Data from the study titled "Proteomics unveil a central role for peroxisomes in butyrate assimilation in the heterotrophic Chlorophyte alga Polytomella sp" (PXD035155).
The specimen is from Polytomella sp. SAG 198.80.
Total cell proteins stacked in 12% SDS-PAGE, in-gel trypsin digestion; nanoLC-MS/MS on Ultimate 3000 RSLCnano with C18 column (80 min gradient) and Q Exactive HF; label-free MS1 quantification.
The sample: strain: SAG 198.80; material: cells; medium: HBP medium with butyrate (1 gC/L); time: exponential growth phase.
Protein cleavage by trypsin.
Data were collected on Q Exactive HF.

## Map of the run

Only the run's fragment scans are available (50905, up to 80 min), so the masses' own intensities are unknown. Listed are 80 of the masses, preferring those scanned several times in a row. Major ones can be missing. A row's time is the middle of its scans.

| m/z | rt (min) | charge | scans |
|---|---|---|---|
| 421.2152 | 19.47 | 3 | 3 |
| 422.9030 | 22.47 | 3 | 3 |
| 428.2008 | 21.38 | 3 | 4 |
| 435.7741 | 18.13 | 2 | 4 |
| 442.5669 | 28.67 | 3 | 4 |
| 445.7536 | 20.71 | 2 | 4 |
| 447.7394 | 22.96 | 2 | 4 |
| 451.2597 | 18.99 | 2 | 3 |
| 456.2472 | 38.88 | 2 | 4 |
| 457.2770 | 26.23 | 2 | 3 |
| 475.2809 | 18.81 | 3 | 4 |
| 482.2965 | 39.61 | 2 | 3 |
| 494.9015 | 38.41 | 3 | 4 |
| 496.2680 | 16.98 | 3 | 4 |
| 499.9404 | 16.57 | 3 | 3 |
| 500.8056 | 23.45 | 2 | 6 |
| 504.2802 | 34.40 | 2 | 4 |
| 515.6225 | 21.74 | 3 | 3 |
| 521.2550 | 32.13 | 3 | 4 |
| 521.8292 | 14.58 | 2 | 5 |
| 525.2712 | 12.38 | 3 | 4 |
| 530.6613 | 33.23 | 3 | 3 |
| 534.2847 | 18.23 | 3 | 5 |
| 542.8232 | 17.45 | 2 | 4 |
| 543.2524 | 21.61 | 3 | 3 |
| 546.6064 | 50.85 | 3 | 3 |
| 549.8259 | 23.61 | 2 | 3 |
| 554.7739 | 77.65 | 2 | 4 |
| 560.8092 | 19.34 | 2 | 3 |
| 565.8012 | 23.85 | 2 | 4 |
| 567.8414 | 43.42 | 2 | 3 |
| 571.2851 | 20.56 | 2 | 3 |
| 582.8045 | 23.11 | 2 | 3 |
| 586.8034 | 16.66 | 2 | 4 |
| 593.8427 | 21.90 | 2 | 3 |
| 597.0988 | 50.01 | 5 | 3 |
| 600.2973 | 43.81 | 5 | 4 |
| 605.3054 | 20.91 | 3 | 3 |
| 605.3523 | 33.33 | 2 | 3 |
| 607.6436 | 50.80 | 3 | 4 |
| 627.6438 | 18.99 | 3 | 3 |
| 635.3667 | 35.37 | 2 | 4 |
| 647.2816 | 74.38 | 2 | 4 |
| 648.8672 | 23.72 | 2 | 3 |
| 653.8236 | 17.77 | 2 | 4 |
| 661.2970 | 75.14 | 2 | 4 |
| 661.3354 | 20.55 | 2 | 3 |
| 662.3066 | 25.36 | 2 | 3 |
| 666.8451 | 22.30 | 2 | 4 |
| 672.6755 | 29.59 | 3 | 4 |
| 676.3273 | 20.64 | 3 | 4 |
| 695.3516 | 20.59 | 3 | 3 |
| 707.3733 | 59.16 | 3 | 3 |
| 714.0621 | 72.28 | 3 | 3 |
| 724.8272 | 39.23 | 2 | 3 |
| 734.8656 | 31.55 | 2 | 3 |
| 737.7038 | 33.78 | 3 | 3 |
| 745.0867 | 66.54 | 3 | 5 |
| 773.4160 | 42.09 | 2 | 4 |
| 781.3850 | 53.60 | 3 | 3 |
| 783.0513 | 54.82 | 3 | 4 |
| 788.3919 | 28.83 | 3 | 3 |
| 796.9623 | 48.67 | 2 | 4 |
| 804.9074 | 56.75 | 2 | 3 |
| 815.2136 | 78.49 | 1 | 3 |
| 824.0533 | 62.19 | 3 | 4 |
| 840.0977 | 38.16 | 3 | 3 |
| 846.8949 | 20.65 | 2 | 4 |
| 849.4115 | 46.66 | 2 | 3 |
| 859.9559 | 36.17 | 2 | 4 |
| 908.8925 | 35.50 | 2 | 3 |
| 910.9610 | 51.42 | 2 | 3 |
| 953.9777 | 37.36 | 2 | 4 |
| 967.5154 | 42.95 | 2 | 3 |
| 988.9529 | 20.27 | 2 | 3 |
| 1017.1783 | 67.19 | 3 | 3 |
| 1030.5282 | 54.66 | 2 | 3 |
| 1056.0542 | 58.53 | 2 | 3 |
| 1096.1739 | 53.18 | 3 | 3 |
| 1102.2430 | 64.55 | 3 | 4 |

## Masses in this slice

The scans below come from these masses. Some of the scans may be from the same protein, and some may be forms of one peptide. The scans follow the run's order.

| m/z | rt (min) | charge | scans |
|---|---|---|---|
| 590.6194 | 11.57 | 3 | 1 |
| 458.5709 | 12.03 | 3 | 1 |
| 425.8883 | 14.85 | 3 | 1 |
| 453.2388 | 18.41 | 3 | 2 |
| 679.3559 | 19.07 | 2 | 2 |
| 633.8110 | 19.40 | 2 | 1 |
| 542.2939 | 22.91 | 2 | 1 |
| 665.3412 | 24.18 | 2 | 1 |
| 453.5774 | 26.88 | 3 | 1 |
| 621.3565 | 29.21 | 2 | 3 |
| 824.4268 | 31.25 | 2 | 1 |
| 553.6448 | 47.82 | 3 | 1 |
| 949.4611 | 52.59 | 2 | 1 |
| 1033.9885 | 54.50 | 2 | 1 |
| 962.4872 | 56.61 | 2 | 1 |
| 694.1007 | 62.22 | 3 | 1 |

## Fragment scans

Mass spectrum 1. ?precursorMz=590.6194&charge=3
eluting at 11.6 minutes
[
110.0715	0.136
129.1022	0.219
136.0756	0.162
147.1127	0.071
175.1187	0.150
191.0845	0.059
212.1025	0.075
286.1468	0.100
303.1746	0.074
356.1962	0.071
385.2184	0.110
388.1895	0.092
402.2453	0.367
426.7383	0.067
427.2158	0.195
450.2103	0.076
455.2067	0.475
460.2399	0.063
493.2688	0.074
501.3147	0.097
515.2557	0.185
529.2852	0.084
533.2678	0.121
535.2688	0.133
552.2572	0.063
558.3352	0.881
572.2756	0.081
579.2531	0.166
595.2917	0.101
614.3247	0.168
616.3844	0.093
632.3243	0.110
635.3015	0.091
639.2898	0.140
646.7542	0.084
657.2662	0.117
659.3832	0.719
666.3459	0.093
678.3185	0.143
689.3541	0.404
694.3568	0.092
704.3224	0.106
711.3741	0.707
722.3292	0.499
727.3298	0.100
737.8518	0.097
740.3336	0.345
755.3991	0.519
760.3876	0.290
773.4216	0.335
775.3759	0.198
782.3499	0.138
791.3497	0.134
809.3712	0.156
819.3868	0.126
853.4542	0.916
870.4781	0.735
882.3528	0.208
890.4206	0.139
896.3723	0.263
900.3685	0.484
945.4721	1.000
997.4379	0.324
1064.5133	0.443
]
Matched peaks: 175.1187 = y1 +R; 303.1746 = y2 +Q; 402.2453 = y3 +V; 501.3147 = y4 +V; 558.3352 = y5 +G; 659.3832 = y6 +T; 773.4216 = y7 +N; 870.4781 = y8 +P; 455.2067 = b4; 552.2572 = b5 +P; 639.2898 = b6 +S; 740.3336 = b7 +T; 900.3685 = b8 +C[Carbamidomethyl]; 286.1468 = y2-NH3; 385.2184 = y3-NH3; 853.4542 = y8-NH3; 426.7383 = y8-H2O^2; 722.3292 = b7-H2O; 882.3528 = b8-H2O; 191.0845 = a2; 212.1025 = internal PN; 657.2662 = internal PSTC[Carbamidomethyl]PN; 110.0715 = imm. H
Call: SMVHPSTC[Carbamidomethyl]PNTGVVQR
Confidence: firm
Source protein: Mitochondrial processing peptidase (PPAR00522_LOCUS13344, A0A7S0YIH8, Polytomella parva)

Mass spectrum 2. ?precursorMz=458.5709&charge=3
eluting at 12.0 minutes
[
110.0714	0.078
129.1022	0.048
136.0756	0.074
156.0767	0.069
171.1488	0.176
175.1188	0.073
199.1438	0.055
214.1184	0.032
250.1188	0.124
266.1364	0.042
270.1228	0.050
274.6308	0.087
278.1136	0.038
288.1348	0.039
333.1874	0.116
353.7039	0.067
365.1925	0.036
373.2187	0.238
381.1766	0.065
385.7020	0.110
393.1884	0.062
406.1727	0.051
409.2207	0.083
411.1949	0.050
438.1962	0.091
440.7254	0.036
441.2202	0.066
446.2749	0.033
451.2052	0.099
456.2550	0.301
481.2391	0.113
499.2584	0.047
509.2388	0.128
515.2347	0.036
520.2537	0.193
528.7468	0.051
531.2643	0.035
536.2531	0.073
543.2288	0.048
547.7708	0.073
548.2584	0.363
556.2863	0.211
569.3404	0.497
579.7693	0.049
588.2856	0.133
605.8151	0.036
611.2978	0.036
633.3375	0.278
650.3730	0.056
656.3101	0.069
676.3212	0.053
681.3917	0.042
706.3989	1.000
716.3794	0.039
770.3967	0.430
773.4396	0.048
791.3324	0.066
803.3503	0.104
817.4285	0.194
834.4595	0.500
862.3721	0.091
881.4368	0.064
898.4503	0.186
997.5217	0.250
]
Matched peaks: 175.1188 = y1 +R; 373.2187 = y3 +PT; 520.2537 = y4 +M[Oxidation]; 633.3375 = y5 +L; 770.3967 = y6 +H; 385.7020 = y6^2; 898.4503 = y7 +Q; 531.2643 = y8^2 +Y; 588.2856 = y9^2 +N; 199.1438 = b2 +VV; 456.2550 = y4-CH4SO; 569.3404 = y5-CH4SO; 706.3989 = y6-CH4SO; 353.7039 = y6-CH4SO^2; 834.4595 = y7-CH4SO; 881.4368 = y7-NH3; 440.7254 = y7-H2O^2; 441.2202 = y7-NH3^2; 997.5217 = y8-CH4SO; 556.2863 = y9-CH4SO^2; 579.7693 = y9-NH3^2; 171.1488 = a2; 406.1727 = internal NYQ; 543.2288 = internal NYQH; 110.0714 = imm. H; 136.0756 = imm. Y
Call: VVNYQHLM[Oxidation]PTR
Confidence: firm
Source protein: 60S ribosomal protein L27 (PPAR00522_LOCUS6452, A0A7S0YD97, Polytomella parva)

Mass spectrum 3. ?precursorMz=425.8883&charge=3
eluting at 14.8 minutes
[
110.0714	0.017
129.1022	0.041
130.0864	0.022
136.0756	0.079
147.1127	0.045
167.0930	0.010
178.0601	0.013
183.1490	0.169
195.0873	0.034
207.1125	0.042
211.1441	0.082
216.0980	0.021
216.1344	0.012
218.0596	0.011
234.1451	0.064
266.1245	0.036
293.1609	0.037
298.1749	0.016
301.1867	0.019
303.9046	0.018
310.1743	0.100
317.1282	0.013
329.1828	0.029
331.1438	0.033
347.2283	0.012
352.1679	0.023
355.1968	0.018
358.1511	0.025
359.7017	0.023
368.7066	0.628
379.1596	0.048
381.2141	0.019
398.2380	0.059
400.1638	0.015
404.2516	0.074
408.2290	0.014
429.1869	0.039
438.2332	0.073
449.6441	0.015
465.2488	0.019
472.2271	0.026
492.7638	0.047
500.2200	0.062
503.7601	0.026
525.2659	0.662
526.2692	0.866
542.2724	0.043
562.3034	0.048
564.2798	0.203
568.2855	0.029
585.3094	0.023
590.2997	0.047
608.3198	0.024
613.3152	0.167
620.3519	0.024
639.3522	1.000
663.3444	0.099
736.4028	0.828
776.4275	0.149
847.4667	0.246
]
Matched peaks: 147.1127 = y1 +K; 234.1451 = y2 +S; 347.2283 = y3 +L; 404.2516 = y4 +G; 564.2798 = y5 +C[Carbamidomethyl]; 663.3444 = y6 +V; 776.4275 = y7 +L; 847.4667 = y8 +A; 492.7638 = y9^2 +H; 429.1869 = b4; 500.2200 = b5 +A; 613.3152 = b6 +L; 129.1022 = y1-H2O; 130.0864 = y1-NH3; 216.1344 = y2-H2O; 207.1125 = a2; 472.2271 = a5; 585.3094 = a6; 266.1245 = internal GHA; 317.1282 = internal VC[Carbamidomethyl]G; 331.1438 = internal C[Carbamidomethyl]GL; 358.1511 = internal YGH; 110.0714 = imm. H; 136.0756 = imm. Y
Call: AYGHALVC[Carbamidomethyl]GLSK
Confidence: firm
Source protein: 60S ribosomal protein L27 (PPAR00522_LOCUS6452, A0A7S0YD97, Polytomella parva)

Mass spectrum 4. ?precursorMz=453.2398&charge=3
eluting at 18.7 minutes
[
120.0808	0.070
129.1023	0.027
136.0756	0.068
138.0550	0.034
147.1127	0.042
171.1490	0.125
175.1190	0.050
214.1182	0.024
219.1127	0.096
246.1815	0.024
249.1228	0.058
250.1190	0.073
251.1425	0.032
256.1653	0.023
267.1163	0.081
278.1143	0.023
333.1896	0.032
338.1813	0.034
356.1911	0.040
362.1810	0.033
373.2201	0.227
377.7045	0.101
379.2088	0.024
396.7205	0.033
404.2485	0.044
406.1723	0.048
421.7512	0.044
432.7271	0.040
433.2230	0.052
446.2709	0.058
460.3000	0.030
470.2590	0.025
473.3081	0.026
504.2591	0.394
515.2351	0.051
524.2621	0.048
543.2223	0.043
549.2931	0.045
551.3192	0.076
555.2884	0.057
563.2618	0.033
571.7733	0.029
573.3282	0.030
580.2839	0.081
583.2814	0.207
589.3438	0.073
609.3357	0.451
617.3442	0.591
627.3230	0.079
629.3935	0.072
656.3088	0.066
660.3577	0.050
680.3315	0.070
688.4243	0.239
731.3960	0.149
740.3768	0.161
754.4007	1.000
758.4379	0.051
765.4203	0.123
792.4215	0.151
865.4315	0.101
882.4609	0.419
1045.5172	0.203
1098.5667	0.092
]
Compared with scan 2, this peptide measures about 15.99 Da lighter. Shared peaks include that scan's y1 and y3. Moved by the same mass, divided by the ion's charge: that scan's y4 to 504.2591, y5 to 617.3442, y6 to 754.4007, y6^2 to 377.7045, y7 to 882.4609.
Matched peaks: 175.1190 = y1 +R; 373.2201 = y3 +PT; 504.2591 = y4 +M; 617.3442 = y5 +L; 754.4007 = y6 +H; 377.7045 = y6^2; 882.4609 = y7 +Q; 1045.5172 = y8 +Y; 580.2839 = y9^2 +N; 356.1911 = y3-NH3; 865.4315 = y7-NH3; 432.7271 = y7-H2O^2; 433.2230 = y7-NH3^2; 571.7733 = y9-NH3^2; 362.1810 = b6-H2O^2; 171.1490 = a2; 214.1182 = internal VN; 250.1190 = internal NY-CO; 278.1143 = internal NY; 379.2088 = internal QHL; 406.1723 = internal NYQ; 136.0756 = imm. Y
Call: VVNYQHLMPTR
Confidence: firm
Source protein: 60S ribosomal protein L27 (PPAR00522_LOCUS6452, A0A7S0YD97, Polytomella parva)

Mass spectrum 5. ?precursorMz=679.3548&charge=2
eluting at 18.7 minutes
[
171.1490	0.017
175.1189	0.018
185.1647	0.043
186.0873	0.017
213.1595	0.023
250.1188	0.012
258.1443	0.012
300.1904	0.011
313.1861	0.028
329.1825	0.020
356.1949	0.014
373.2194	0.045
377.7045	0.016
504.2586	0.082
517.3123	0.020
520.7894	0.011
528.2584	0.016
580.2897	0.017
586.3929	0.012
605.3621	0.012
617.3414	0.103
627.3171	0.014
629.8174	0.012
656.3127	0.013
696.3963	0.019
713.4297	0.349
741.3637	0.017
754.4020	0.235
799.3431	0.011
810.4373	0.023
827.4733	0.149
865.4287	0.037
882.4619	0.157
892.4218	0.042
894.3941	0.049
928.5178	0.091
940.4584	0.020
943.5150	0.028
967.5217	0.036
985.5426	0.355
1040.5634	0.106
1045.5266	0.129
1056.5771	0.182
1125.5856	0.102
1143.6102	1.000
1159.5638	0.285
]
Same neutral mass as scan 4, at another charge and at about the same time. Recurring here: that scan's y3, y4, y5, y6, y6^2, y7, y8 and y9^2.
Matched peaks: 175.1189 = y1 +R; 373.2194 = y3 +PT; 504.2586 = y4 +M; 617.3414 = y5 +L; 754.4020 = y6 +H; 377.7045 = y6^2; 882.4619 = y7 +Q; 1045.5266 = y8 +Y; 1159.5638 = y9 +N; 580.2897 = y9^2; 629.8174 = y10^2 +V; 313.1861 = b3 +VVN; 741.3637 = b6 +YQH; 356.1949 = y3-NH3; 865.4287 = y7-NH3; 171.1490 = a2
Call: VVNYQHLMPTR
Confidence: firm
Source protein: 60S ribosomal protein L27 (PPAR00522_LOCUS6452, A0A7S0YD97, Polytomella parva)

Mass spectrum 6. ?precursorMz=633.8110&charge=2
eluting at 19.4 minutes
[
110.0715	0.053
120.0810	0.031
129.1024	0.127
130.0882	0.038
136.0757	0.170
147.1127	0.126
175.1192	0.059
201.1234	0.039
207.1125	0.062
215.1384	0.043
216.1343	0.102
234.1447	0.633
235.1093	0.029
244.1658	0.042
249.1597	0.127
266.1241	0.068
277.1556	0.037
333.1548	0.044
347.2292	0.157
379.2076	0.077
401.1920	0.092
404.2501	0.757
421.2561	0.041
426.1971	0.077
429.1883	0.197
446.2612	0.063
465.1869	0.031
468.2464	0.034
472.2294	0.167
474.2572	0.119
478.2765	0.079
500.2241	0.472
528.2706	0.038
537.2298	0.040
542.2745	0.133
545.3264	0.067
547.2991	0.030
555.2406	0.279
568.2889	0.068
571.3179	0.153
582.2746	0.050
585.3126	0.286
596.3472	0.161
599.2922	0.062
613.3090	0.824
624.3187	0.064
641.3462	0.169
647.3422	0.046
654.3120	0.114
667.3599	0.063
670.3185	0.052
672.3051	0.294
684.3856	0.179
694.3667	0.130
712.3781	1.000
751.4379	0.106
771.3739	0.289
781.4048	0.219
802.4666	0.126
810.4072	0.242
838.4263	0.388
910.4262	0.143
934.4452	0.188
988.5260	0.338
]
Against scan 3, this peptide measures about 9.04 Da lighter. Recurring here: that scan's b4, b5, b6, y1, y2, y3 and y4. Shifted by that mass: scan 3's y5 to 555.2406, y6 to 654.3120, y8 to 838.4263.
Matched peaks: 147.1127 = y1 +K; 234.1447 = y2 +S; 347.2292 = y3 +L; 404.2501 = y4 +G; 555.2406 = y5 +C[Trioxidation]; 654.3120 = y6 +V; 838.4263 = y8 +AL; 235.1093 = b2 +AY; 429.1883 = b4 +GH; 500.2241 = b5 +A; 613.3090 = b6 +L; 712.3781 = b7 +V; 129.1024 = y1-H2O; 130.0882 = y1-NH3; 216.1343 = y2-H2O; 537.2298 = y5-H2O; 694.3667 = b7-H2O; 207.1125 = a2; 401.1920 = a4; 472.2294 = a5; 585.3126 = a6; 684.3856 = a7; 201.1234 = internal LS; 266.1241 = internal GHA; 379.2076 = internal GHAL; 421.2561 = internal HALV; 110.0715 = imm. H; 136.0757 = imm. Y
Call: AYGHALVC[Trioxidation]GLSK
Confidence: good
Source protein: 60S ribosomal protein L27 (PPAR00522_LOCUS6452, A0A7S0YD97, Polytomella parva)

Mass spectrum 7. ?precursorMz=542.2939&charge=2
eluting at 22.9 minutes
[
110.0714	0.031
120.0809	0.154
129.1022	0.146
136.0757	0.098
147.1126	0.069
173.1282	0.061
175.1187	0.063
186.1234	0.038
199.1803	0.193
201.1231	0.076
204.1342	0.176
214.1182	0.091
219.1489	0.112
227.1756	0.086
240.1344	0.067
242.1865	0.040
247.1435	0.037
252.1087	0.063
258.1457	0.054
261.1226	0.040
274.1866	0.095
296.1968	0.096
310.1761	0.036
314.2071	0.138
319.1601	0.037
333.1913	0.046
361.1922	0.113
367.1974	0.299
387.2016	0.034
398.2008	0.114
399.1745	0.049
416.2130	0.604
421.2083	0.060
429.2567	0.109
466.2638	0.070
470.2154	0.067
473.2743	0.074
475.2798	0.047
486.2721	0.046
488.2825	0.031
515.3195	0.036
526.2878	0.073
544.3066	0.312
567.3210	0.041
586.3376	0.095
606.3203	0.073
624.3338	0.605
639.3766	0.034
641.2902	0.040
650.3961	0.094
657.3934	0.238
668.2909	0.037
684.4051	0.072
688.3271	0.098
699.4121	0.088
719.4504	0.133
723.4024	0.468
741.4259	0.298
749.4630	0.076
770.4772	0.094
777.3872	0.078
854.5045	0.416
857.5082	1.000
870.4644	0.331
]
Matched peaks: 147.1126 = y1 +K; 204.1342 = y2 +G; 367.1974 = y3 +Y; 466.2638 = y4 +V; 624.3338 = y6 +GT; 723.4024 = y7 +V; 870.4644 = y8 +F; 214.1182 = b3 +GGV; 129.1022 = y1-H2O; 606.3203 = y6-H2O; 186.1234 = a3; 240.1344 = internal VGT-H2O; 258.1457 = internal VGT; 421.2083 = internal GTVY; 120.0809 = imm. F; 136.0757 = imm. Y
Call: GGVFVGTVYGK
Confidence: firm
Source protein: Tudor domain-containing protein (PPAR00522_LOCUS8100, A0A7S0UTR3, Polytomella parva)
Further peaks fit a co-eluting peptide: LLSLLKPDGK [z=2] - 227.1756 = b2; 314.2071 = b3; 319.1601 = y3; 416.2130 = y4; 544.3066 = y5; 657.3934 = y6; 770.4772 = y7; 857.5082 = y8

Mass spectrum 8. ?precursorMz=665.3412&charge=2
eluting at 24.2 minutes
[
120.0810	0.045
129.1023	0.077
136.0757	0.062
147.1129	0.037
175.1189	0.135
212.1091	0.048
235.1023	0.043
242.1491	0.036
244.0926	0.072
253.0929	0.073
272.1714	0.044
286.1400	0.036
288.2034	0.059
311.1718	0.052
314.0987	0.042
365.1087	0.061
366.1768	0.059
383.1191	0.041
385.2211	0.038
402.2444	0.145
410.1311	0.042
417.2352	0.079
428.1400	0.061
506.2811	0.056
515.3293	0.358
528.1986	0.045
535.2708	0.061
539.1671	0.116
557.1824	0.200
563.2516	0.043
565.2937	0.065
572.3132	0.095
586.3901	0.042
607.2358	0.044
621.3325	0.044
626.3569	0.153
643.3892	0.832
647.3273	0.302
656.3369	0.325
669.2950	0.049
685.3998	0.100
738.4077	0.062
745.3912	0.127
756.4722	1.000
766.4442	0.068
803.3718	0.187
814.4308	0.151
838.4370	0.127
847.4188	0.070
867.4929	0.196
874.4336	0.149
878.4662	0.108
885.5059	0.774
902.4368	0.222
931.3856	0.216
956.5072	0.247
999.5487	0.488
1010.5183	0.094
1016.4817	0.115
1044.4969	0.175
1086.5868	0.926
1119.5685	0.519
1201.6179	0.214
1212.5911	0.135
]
Matched peaks: 175.1189 = y1 +R; 288.2034 = y2 +L; 402.2444 = y3 +N; 515.3293 = y4 +L; 643.3892 = y5 +Q; 756.4722 = y6 +L; 885.5059 = y7 +E; 999.5487 = y8 +N; 1086.5868 = y9 +S; 1201.6179 = y10 +D; 244.0926 = b2 +QD; 385.2211 = y3-NH3; 626.3569 = y5-NH3; 314.0987 = b3-NH3; 428.1400 = b4-NH3; 557.1824 = b5-NH3; 656.3369 = parent-H2O^2; 242.1491 = internal LQ
Call: QDSNELQLNLR
Confidence: firm
Source protein: Exonuclease domain-containing protein (PPAR00522_LOCUS16732, A0A7S0YR66, Polytomella parva)

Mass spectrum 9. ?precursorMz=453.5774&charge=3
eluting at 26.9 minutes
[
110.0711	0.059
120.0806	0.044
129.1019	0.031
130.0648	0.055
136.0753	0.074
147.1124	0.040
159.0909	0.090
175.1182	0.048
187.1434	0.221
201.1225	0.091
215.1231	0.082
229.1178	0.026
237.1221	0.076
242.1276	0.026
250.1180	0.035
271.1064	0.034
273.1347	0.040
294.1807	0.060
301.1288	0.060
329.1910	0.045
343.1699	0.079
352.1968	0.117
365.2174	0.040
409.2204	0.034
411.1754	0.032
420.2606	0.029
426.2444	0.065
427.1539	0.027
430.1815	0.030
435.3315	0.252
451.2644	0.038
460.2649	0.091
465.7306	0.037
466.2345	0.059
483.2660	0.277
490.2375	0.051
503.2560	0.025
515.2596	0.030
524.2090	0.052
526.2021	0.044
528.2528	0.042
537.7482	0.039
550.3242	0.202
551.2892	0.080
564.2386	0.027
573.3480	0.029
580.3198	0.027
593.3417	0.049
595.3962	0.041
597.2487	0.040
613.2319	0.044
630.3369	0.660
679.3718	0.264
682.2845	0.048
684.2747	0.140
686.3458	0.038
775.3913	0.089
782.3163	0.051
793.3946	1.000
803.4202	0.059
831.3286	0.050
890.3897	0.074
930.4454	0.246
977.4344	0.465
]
Matched peaks: 175.1182 = y1 +R; 329.1910 = y3 +PG; 426.2444 = y4 +P; 483.2660 = y5 +G; 630.3369 = y6 +F; 793.3946 = y7 +Y; 930.4454 = y8 +H; 465.7306 = y8^2; 409.2204 = y4-NH3; 466.2345 = y5-NH3; 187.1434 = a2; 273.1347 = internal HY-CO; 301.1288 = internal HY; 352.1968 = internal TLH; 515.2596 = internal TLHY; 110.0711 = imm. H; 120.0806 = imm. F; 136.0753 = imm. Y
Call: TITLHYFGPPGR
Confidence: firm
Source protein: Glutathione S-transferase (PPAR00522_LOCUS2327, A0A7S0ULC7, Polytomella parva)

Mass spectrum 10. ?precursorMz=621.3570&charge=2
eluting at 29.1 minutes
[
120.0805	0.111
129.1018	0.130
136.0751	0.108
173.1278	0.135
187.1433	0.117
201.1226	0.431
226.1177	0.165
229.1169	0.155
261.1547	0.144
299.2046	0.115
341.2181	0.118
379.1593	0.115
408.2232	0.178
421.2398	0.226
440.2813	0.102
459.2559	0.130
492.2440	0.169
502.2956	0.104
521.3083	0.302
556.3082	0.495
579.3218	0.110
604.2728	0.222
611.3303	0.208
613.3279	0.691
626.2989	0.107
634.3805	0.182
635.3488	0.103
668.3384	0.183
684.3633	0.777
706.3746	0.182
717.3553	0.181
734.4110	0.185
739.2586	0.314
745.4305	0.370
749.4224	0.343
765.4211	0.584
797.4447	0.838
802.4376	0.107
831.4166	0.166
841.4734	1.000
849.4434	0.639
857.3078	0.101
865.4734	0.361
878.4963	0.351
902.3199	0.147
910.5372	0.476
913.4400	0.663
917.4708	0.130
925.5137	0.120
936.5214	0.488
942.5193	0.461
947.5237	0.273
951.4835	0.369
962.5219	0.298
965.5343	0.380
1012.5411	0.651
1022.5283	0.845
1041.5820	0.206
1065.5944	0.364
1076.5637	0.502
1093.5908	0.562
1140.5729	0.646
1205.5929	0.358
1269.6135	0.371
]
Matched peaks: 261.1547 = y2 +NK; 502.2956 = y4 +LQ; 841.4734 = y7 +PEL; 421.2398 = y7^2; 942.5193 = y8 +T; 1041.5820 = y9 +V; 201.1226 = b2 +SL; 129.1018 = y1-H2O; 173.1278 = a2
Call: SLVTPELLQNK
Confidence: firm
Source protein: 60S ribosomal protein L27 (PPAR00522_LOCUS6452, A0A7S0YD97, Polytomella parva)

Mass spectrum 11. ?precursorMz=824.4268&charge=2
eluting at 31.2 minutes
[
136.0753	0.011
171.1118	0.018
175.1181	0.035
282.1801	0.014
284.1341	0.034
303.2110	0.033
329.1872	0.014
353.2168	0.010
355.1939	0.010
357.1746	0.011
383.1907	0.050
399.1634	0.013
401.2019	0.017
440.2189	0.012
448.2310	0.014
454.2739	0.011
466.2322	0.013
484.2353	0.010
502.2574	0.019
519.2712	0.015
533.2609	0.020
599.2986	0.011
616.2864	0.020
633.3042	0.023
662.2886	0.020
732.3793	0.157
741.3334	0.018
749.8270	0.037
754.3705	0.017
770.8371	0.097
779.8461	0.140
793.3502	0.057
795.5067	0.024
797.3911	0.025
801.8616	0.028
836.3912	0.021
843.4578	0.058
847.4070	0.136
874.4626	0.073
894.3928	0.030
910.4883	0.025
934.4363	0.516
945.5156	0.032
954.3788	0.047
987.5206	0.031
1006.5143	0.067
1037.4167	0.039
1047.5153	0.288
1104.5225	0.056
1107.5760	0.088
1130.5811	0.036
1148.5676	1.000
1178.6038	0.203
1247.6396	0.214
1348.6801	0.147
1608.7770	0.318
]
Matched peaks: 175.1181 = y1 +R; 448.2310 = y3 +LC[Carbamidomethyl]; 519.2712 = y4 +A; 633.3042 = y5 +N; 732.3793 = y6 +V; 847.4070 = y7 +D; 934.4363 = y8 +S; 1047.5153 = y9 +L; 1148.5676 = y10 +T; 1247.6396 = y11 +V; 1348.6801 = y12 +T; 171.1118 = b2 +VA; 401.2019 = b4 +ET; 616.2864 = y5-NH3; 383.1907 = b4-H2O
Call: VAETVTLSDVNALC[Carbamidomethyl]R
Confidence: good
Source protein: Mitochondrial processing peptidase (PPAR00522_LOCUS13344, A0A7S0YIH8, Polytomella parva)

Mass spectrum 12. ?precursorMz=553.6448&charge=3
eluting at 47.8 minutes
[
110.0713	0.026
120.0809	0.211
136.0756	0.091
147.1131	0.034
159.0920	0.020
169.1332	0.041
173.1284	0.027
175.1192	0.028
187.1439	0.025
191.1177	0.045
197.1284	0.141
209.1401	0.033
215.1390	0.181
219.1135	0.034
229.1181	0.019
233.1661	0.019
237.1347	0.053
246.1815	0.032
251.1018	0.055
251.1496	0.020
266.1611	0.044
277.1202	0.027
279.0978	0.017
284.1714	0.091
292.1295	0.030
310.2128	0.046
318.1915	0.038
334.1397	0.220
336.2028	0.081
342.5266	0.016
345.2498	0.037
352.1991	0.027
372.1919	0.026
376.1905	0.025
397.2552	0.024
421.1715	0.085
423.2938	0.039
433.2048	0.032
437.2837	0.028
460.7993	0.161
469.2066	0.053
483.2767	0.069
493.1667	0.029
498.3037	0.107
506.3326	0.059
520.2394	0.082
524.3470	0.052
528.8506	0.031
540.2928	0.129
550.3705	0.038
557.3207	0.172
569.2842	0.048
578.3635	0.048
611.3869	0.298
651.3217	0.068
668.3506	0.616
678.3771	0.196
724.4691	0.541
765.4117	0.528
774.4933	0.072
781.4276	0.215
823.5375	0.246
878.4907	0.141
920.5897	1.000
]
Matched peaks: 147.1131 = y1 +K; 284.1714 = y2 +H; 397.2552 = y3 +L; 498.3037 = y4 +T; 611.3869 = y5 +L; 724.4691 = y6 +L; 823.5375 = y7 +V; 920.5897 = y8 +P; 460.7993 = y8^2; 266.1611 = y2-H2O; 372.1919 = b3-H2O; 215.1390 = a2; 169.1332 = internal PV-CO; 191.1177 = internal FA-CO; 197.1284 = internal PV; 219.1135 = internal FA; 251.1018 = internal DY-CO; 251.1496 = internal LH; 279.0978 = internal DY; 310.2128 = internal PVL; 334.1397 = internal FAD; 352.1991 = internal TLH; 423.2938 = internal PVLL; 524.3470 = internal PVLLT; 110.0713 = imm. H; 120.0809 = imm. F; 136.0756 = imm. Y
Call: EIFADYPVLLTLHK
Confidence: firm
Source protein: Glutathione S-transferase (PPAR00522_LOCUS2327, A0A7S0ULC7, Polytomella parva)

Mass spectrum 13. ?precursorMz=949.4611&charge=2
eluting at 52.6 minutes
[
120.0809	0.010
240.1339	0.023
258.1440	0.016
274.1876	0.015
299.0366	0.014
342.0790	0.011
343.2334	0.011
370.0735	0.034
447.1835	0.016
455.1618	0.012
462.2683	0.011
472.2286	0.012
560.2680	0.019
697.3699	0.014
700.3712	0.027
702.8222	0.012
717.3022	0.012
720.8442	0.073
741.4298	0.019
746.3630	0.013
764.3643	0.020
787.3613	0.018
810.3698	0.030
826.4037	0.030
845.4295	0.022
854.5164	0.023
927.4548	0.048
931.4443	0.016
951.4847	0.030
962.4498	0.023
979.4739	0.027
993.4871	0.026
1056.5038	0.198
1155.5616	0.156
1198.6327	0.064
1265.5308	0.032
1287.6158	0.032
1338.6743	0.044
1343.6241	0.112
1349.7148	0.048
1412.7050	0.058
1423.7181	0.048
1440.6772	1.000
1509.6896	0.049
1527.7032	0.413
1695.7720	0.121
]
Matched peaks: 274.1876 = y2 +VR; 697.3699 = y5 +FFE; 826.4037 = y6 +E; 927.4548 = y7 +T; 1056.5038 = y8 +E; 1155.5616 = y9 +V; 1343.6241 = y11 +GM; 1440.6772 = y12 +P; 720.8442 = y12^2; 1527.7032 = y13 +S; 764.3643 = y13^2; 258.1440 = b3 +VSA; 1509.6896 = y13-H2O; 240.1339 = b3-H2O; 120.0809 = imm. F
Call: VSAISPGMVETEFFEVR
Confidence: good
Source protein: Uncharacterized protein (PPAR00522_LOCUS13412, A0A7S0V650, Polytomella parva)

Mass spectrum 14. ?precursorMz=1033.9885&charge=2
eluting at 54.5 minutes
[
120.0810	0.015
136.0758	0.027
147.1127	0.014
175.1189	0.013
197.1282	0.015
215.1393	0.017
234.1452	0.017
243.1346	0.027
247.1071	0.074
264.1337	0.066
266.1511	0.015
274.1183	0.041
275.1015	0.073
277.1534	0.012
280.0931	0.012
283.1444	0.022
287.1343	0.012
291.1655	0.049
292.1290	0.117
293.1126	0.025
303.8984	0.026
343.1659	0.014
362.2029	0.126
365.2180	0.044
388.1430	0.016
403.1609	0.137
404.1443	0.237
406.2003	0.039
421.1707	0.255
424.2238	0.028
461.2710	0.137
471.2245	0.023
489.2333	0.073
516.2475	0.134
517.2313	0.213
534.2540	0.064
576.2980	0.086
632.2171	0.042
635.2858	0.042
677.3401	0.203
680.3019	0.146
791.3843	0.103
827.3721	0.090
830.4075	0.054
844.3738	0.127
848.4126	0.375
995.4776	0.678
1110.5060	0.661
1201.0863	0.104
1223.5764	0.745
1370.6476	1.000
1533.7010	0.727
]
Matched peaks: 147.1127 = y1 +K; 234.1452 = y2 +S; 291.1655 = y3 +G; 362.2029 = y4 +A; 461.2710 = y5 +V; 576.2980 = y6 +D; 677.3401 = y7 +T; 791.3843 = y8 +N; 848.4126 = y9 +G; 995.4776 = y10 +F; 1110.5060 = y11 +D; 1223.5764 = y12 +L; 1370.6476 = y13 +F; 1533.7010 = y14 +Y; 292.1290 = b2 +QY; 421.1707 = b3 +E; 534.2540 = b4 +L; 830.4075 = y9-H2O; 489.2333 = y10-H2O^2; 274.1183 = b2-H2O; 275.1015 = b2-NH3; 403.1609 = b3-H2O; 404.1443 = b3-NH3; 516.2475 = b4-H2O; 517.2313 = b4-NH3; 264.1337 = a2; 215.1393 = internal EL-CO; 243.1346 = internal EL; 277.1534 = internal LY; 293.1126 = internal YE; 388.1430 = internal GNTD; 424.2238 = internal LYF; 120.0810 = imm. F; 136.0758 = imm. Y
Call: QYELYFLDFGNTDVAGSK
Confidence: firm
Source protein: Tudor domain-containing protein (PPAR00522_LOCUS8100, A0A7S0UTR3, Polytomella parva)

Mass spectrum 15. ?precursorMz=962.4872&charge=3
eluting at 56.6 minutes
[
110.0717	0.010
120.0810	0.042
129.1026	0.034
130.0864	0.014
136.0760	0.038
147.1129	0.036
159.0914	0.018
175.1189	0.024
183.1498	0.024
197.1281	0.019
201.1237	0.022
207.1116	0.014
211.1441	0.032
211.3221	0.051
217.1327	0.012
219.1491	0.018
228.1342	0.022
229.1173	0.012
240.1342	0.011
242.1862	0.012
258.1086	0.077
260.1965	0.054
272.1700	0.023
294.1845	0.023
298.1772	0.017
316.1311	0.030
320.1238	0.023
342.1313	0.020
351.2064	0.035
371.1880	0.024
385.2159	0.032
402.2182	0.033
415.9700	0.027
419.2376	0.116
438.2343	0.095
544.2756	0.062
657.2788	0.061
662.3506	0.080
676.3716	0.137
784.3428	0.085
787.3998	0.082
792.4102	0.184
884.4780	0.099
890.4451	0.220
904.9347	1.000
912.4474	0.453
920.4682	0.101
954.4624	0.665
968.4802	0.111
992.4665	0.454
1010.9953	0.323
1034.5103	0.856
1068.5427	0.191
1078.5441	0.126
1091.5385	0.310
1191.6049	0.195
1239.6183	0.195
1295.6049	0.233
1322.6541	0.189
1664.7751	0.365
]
Matched peaks: nothing assigned
Call: unidentified

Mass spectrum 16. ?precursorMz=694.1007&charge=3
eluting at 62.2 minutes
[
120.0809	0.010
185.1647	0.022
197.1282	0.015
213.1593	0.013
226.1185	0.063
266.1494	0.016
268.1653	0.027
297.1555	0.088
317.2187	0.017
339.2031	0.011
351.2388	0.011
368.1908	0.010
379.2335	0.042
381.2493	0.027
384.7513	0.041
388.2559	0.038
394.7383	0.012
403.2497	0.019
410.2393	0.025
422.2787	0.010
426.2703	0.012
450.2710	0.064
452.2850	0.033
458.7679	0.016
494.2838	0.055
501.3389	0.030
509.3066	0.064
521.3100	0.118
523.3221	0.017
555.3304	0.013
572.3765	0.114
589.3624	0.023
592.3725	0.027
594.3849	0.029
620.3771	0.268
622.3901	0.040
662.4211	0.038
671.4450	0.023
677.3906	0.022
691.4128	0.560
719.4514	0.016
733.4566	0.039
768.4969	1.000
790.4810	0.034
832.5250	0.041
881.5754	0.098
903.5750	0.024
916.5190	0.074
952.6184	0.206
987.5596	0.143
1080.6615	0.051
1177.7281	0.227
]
Matched peaks: 317.2187 = y3 +GLK; 388.2559 = y4 +A; 501.3389 = y5 +L; 572.3765 = y6 +A; 671.4450 = y7 +V; 768.4969 = y8 +P; 384.7513 = y8^2; 881.5754 = y9 +I; 952.6184 = y10 +A; 1177.7281 = y12 +PQ; 589.3624 = y12^2; 213.1593 = b2 +VL; 662.4211 = b7; 733.4566 = b8 +A; 832.5250 = b9 +V; 903.5750 = b10 +A; 185.1647 = a2; 197.1282 = internal PV; 226.1185 = internal PQ; 266.1494 = internal PPA; 268.1653 = internal VAP; 297.1555 = internal APQ; 339.2031 = internal AVAP; 368.1908 = internal APQA; 379.2335 = internal LPPA; 381.2493 = internal AIPV; 410.2393 = internal PQAI; 450.2710 = internal PPALA; 452.2850 = internal PVALA; 509.3066 = internal PVALAG; 521.3100 = internal PPALAA; 523.3221 = internal PALAAV
Call: VLPPALAAVAPQAIPVALAGLK
Confidence: firm
Source protein: Tudor domain-containing protein (PPAR00522_LOCUS8100, A0A7S0UTR3, Polytomella parva)

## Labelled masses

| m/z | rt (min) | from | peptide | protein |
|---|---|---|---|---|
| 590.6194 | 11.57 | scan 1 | SMVHPSTC[Carbamidomethyl]PNTGVVQR | Mitochondrial processing peptidase (A0A7S0YIH8) |
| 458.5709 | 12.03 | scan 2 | VVNYQHLM[Oxidation]PTR | 60S ribosomal protein L27 (A0A7S0YD97) |
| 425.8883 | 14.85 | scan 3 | AYGHALVC[Carbamidomethyl]GLSK | 60S ribosomal protein L27 (A0A7S0YD97) |
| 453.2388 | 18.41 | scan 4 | VVNYQHLMPTR | 60S ribosomal protein L27 (A0A7S0YD97) |
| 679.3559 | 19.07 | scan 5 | VVNYQHLMPTR | 60S ribosomal protein L27 (A0A7S0YD97) |
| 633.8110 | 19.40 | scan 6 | AYGHALVC[Trioxidation]GLSK | 60S ribosomal protein L27 (A0A7S0YD97) |
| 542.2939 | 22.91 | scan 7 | GGVFVGTVYGK | Tudor domain-containing protein (A0A7S0UTR3) |
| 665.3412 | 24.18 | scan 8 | QDSNELQLNLR | Exonuclease domain-containing protein (A0A7S0YR66) |
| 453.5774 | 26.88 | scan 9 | TITLHYFGPPGR | Glutathione S-transferase (A0A7S0ULC7) |
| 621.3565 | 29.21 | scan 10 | SLVTPELLQNK | 60S ribosomal protein L27 (A0A7S0YD97) |
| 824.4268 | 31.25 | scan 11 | VAETVTLSDVNALC[Carbamidomethyl]R | Mitochondrial processing peptidase (A0A7S0YIH8) |
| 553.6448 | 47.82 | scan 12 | EIFADYPVLLTLHK | Glutathione S-transferase (A0A7S0ULC7) |
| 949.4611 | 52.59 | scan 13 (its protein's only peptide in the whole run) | VSAISPGMVETEFFEVR | Uncharacterized protein (A0A7S0V650) (rests on one peptide) |
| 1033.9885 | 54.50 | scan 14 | QYELYFLDFGNTDVAGSK | Tudor domain-containing protein (A0A7S0UTR3) |
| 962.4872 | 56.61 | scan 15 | unassigned | - |
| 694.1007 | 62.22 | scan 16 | VLPPALAAVAPQAIPVALAGLK | Tudor domain-containing protein (A0A7S0UTR3) |

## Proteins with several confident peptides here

- Scans 1 and 11: 2 peptides of Mitochondrial processing peptidase (PPAR00522_LOCUS13344, A0A7S0YIH8, Polytomella parva). These scans cover residues 615-629 and 788-803 of its 1301 residues.
- Scans 2, 3, 4, 5, 6 and 10: 3 peptides of 60S ribosomal protein L27 (PPAR00522_LOCUS6452, A0A7S0YD97, Polytomella parva). These scans cover residues 36-47, 73-83 and 93-103 of its 135 residues.
- Scans 7, 14 and 16: 3 peptides of Tudor domain-containing protein (PPAR00522_LOCUS8100, A0A7S0UTR3, Polytomella parva). These scans cover residues 137-154, 158-179 and 201-211 of its 261 residues.
- Scans 9 and 12: 2 peptides of Glutathione S-transferase (PPAR00522_LOCUS2327, A0A7S0ULC7, Polytomella parva). These scans cover residues 2-13 and 182-195 of its 221 residues.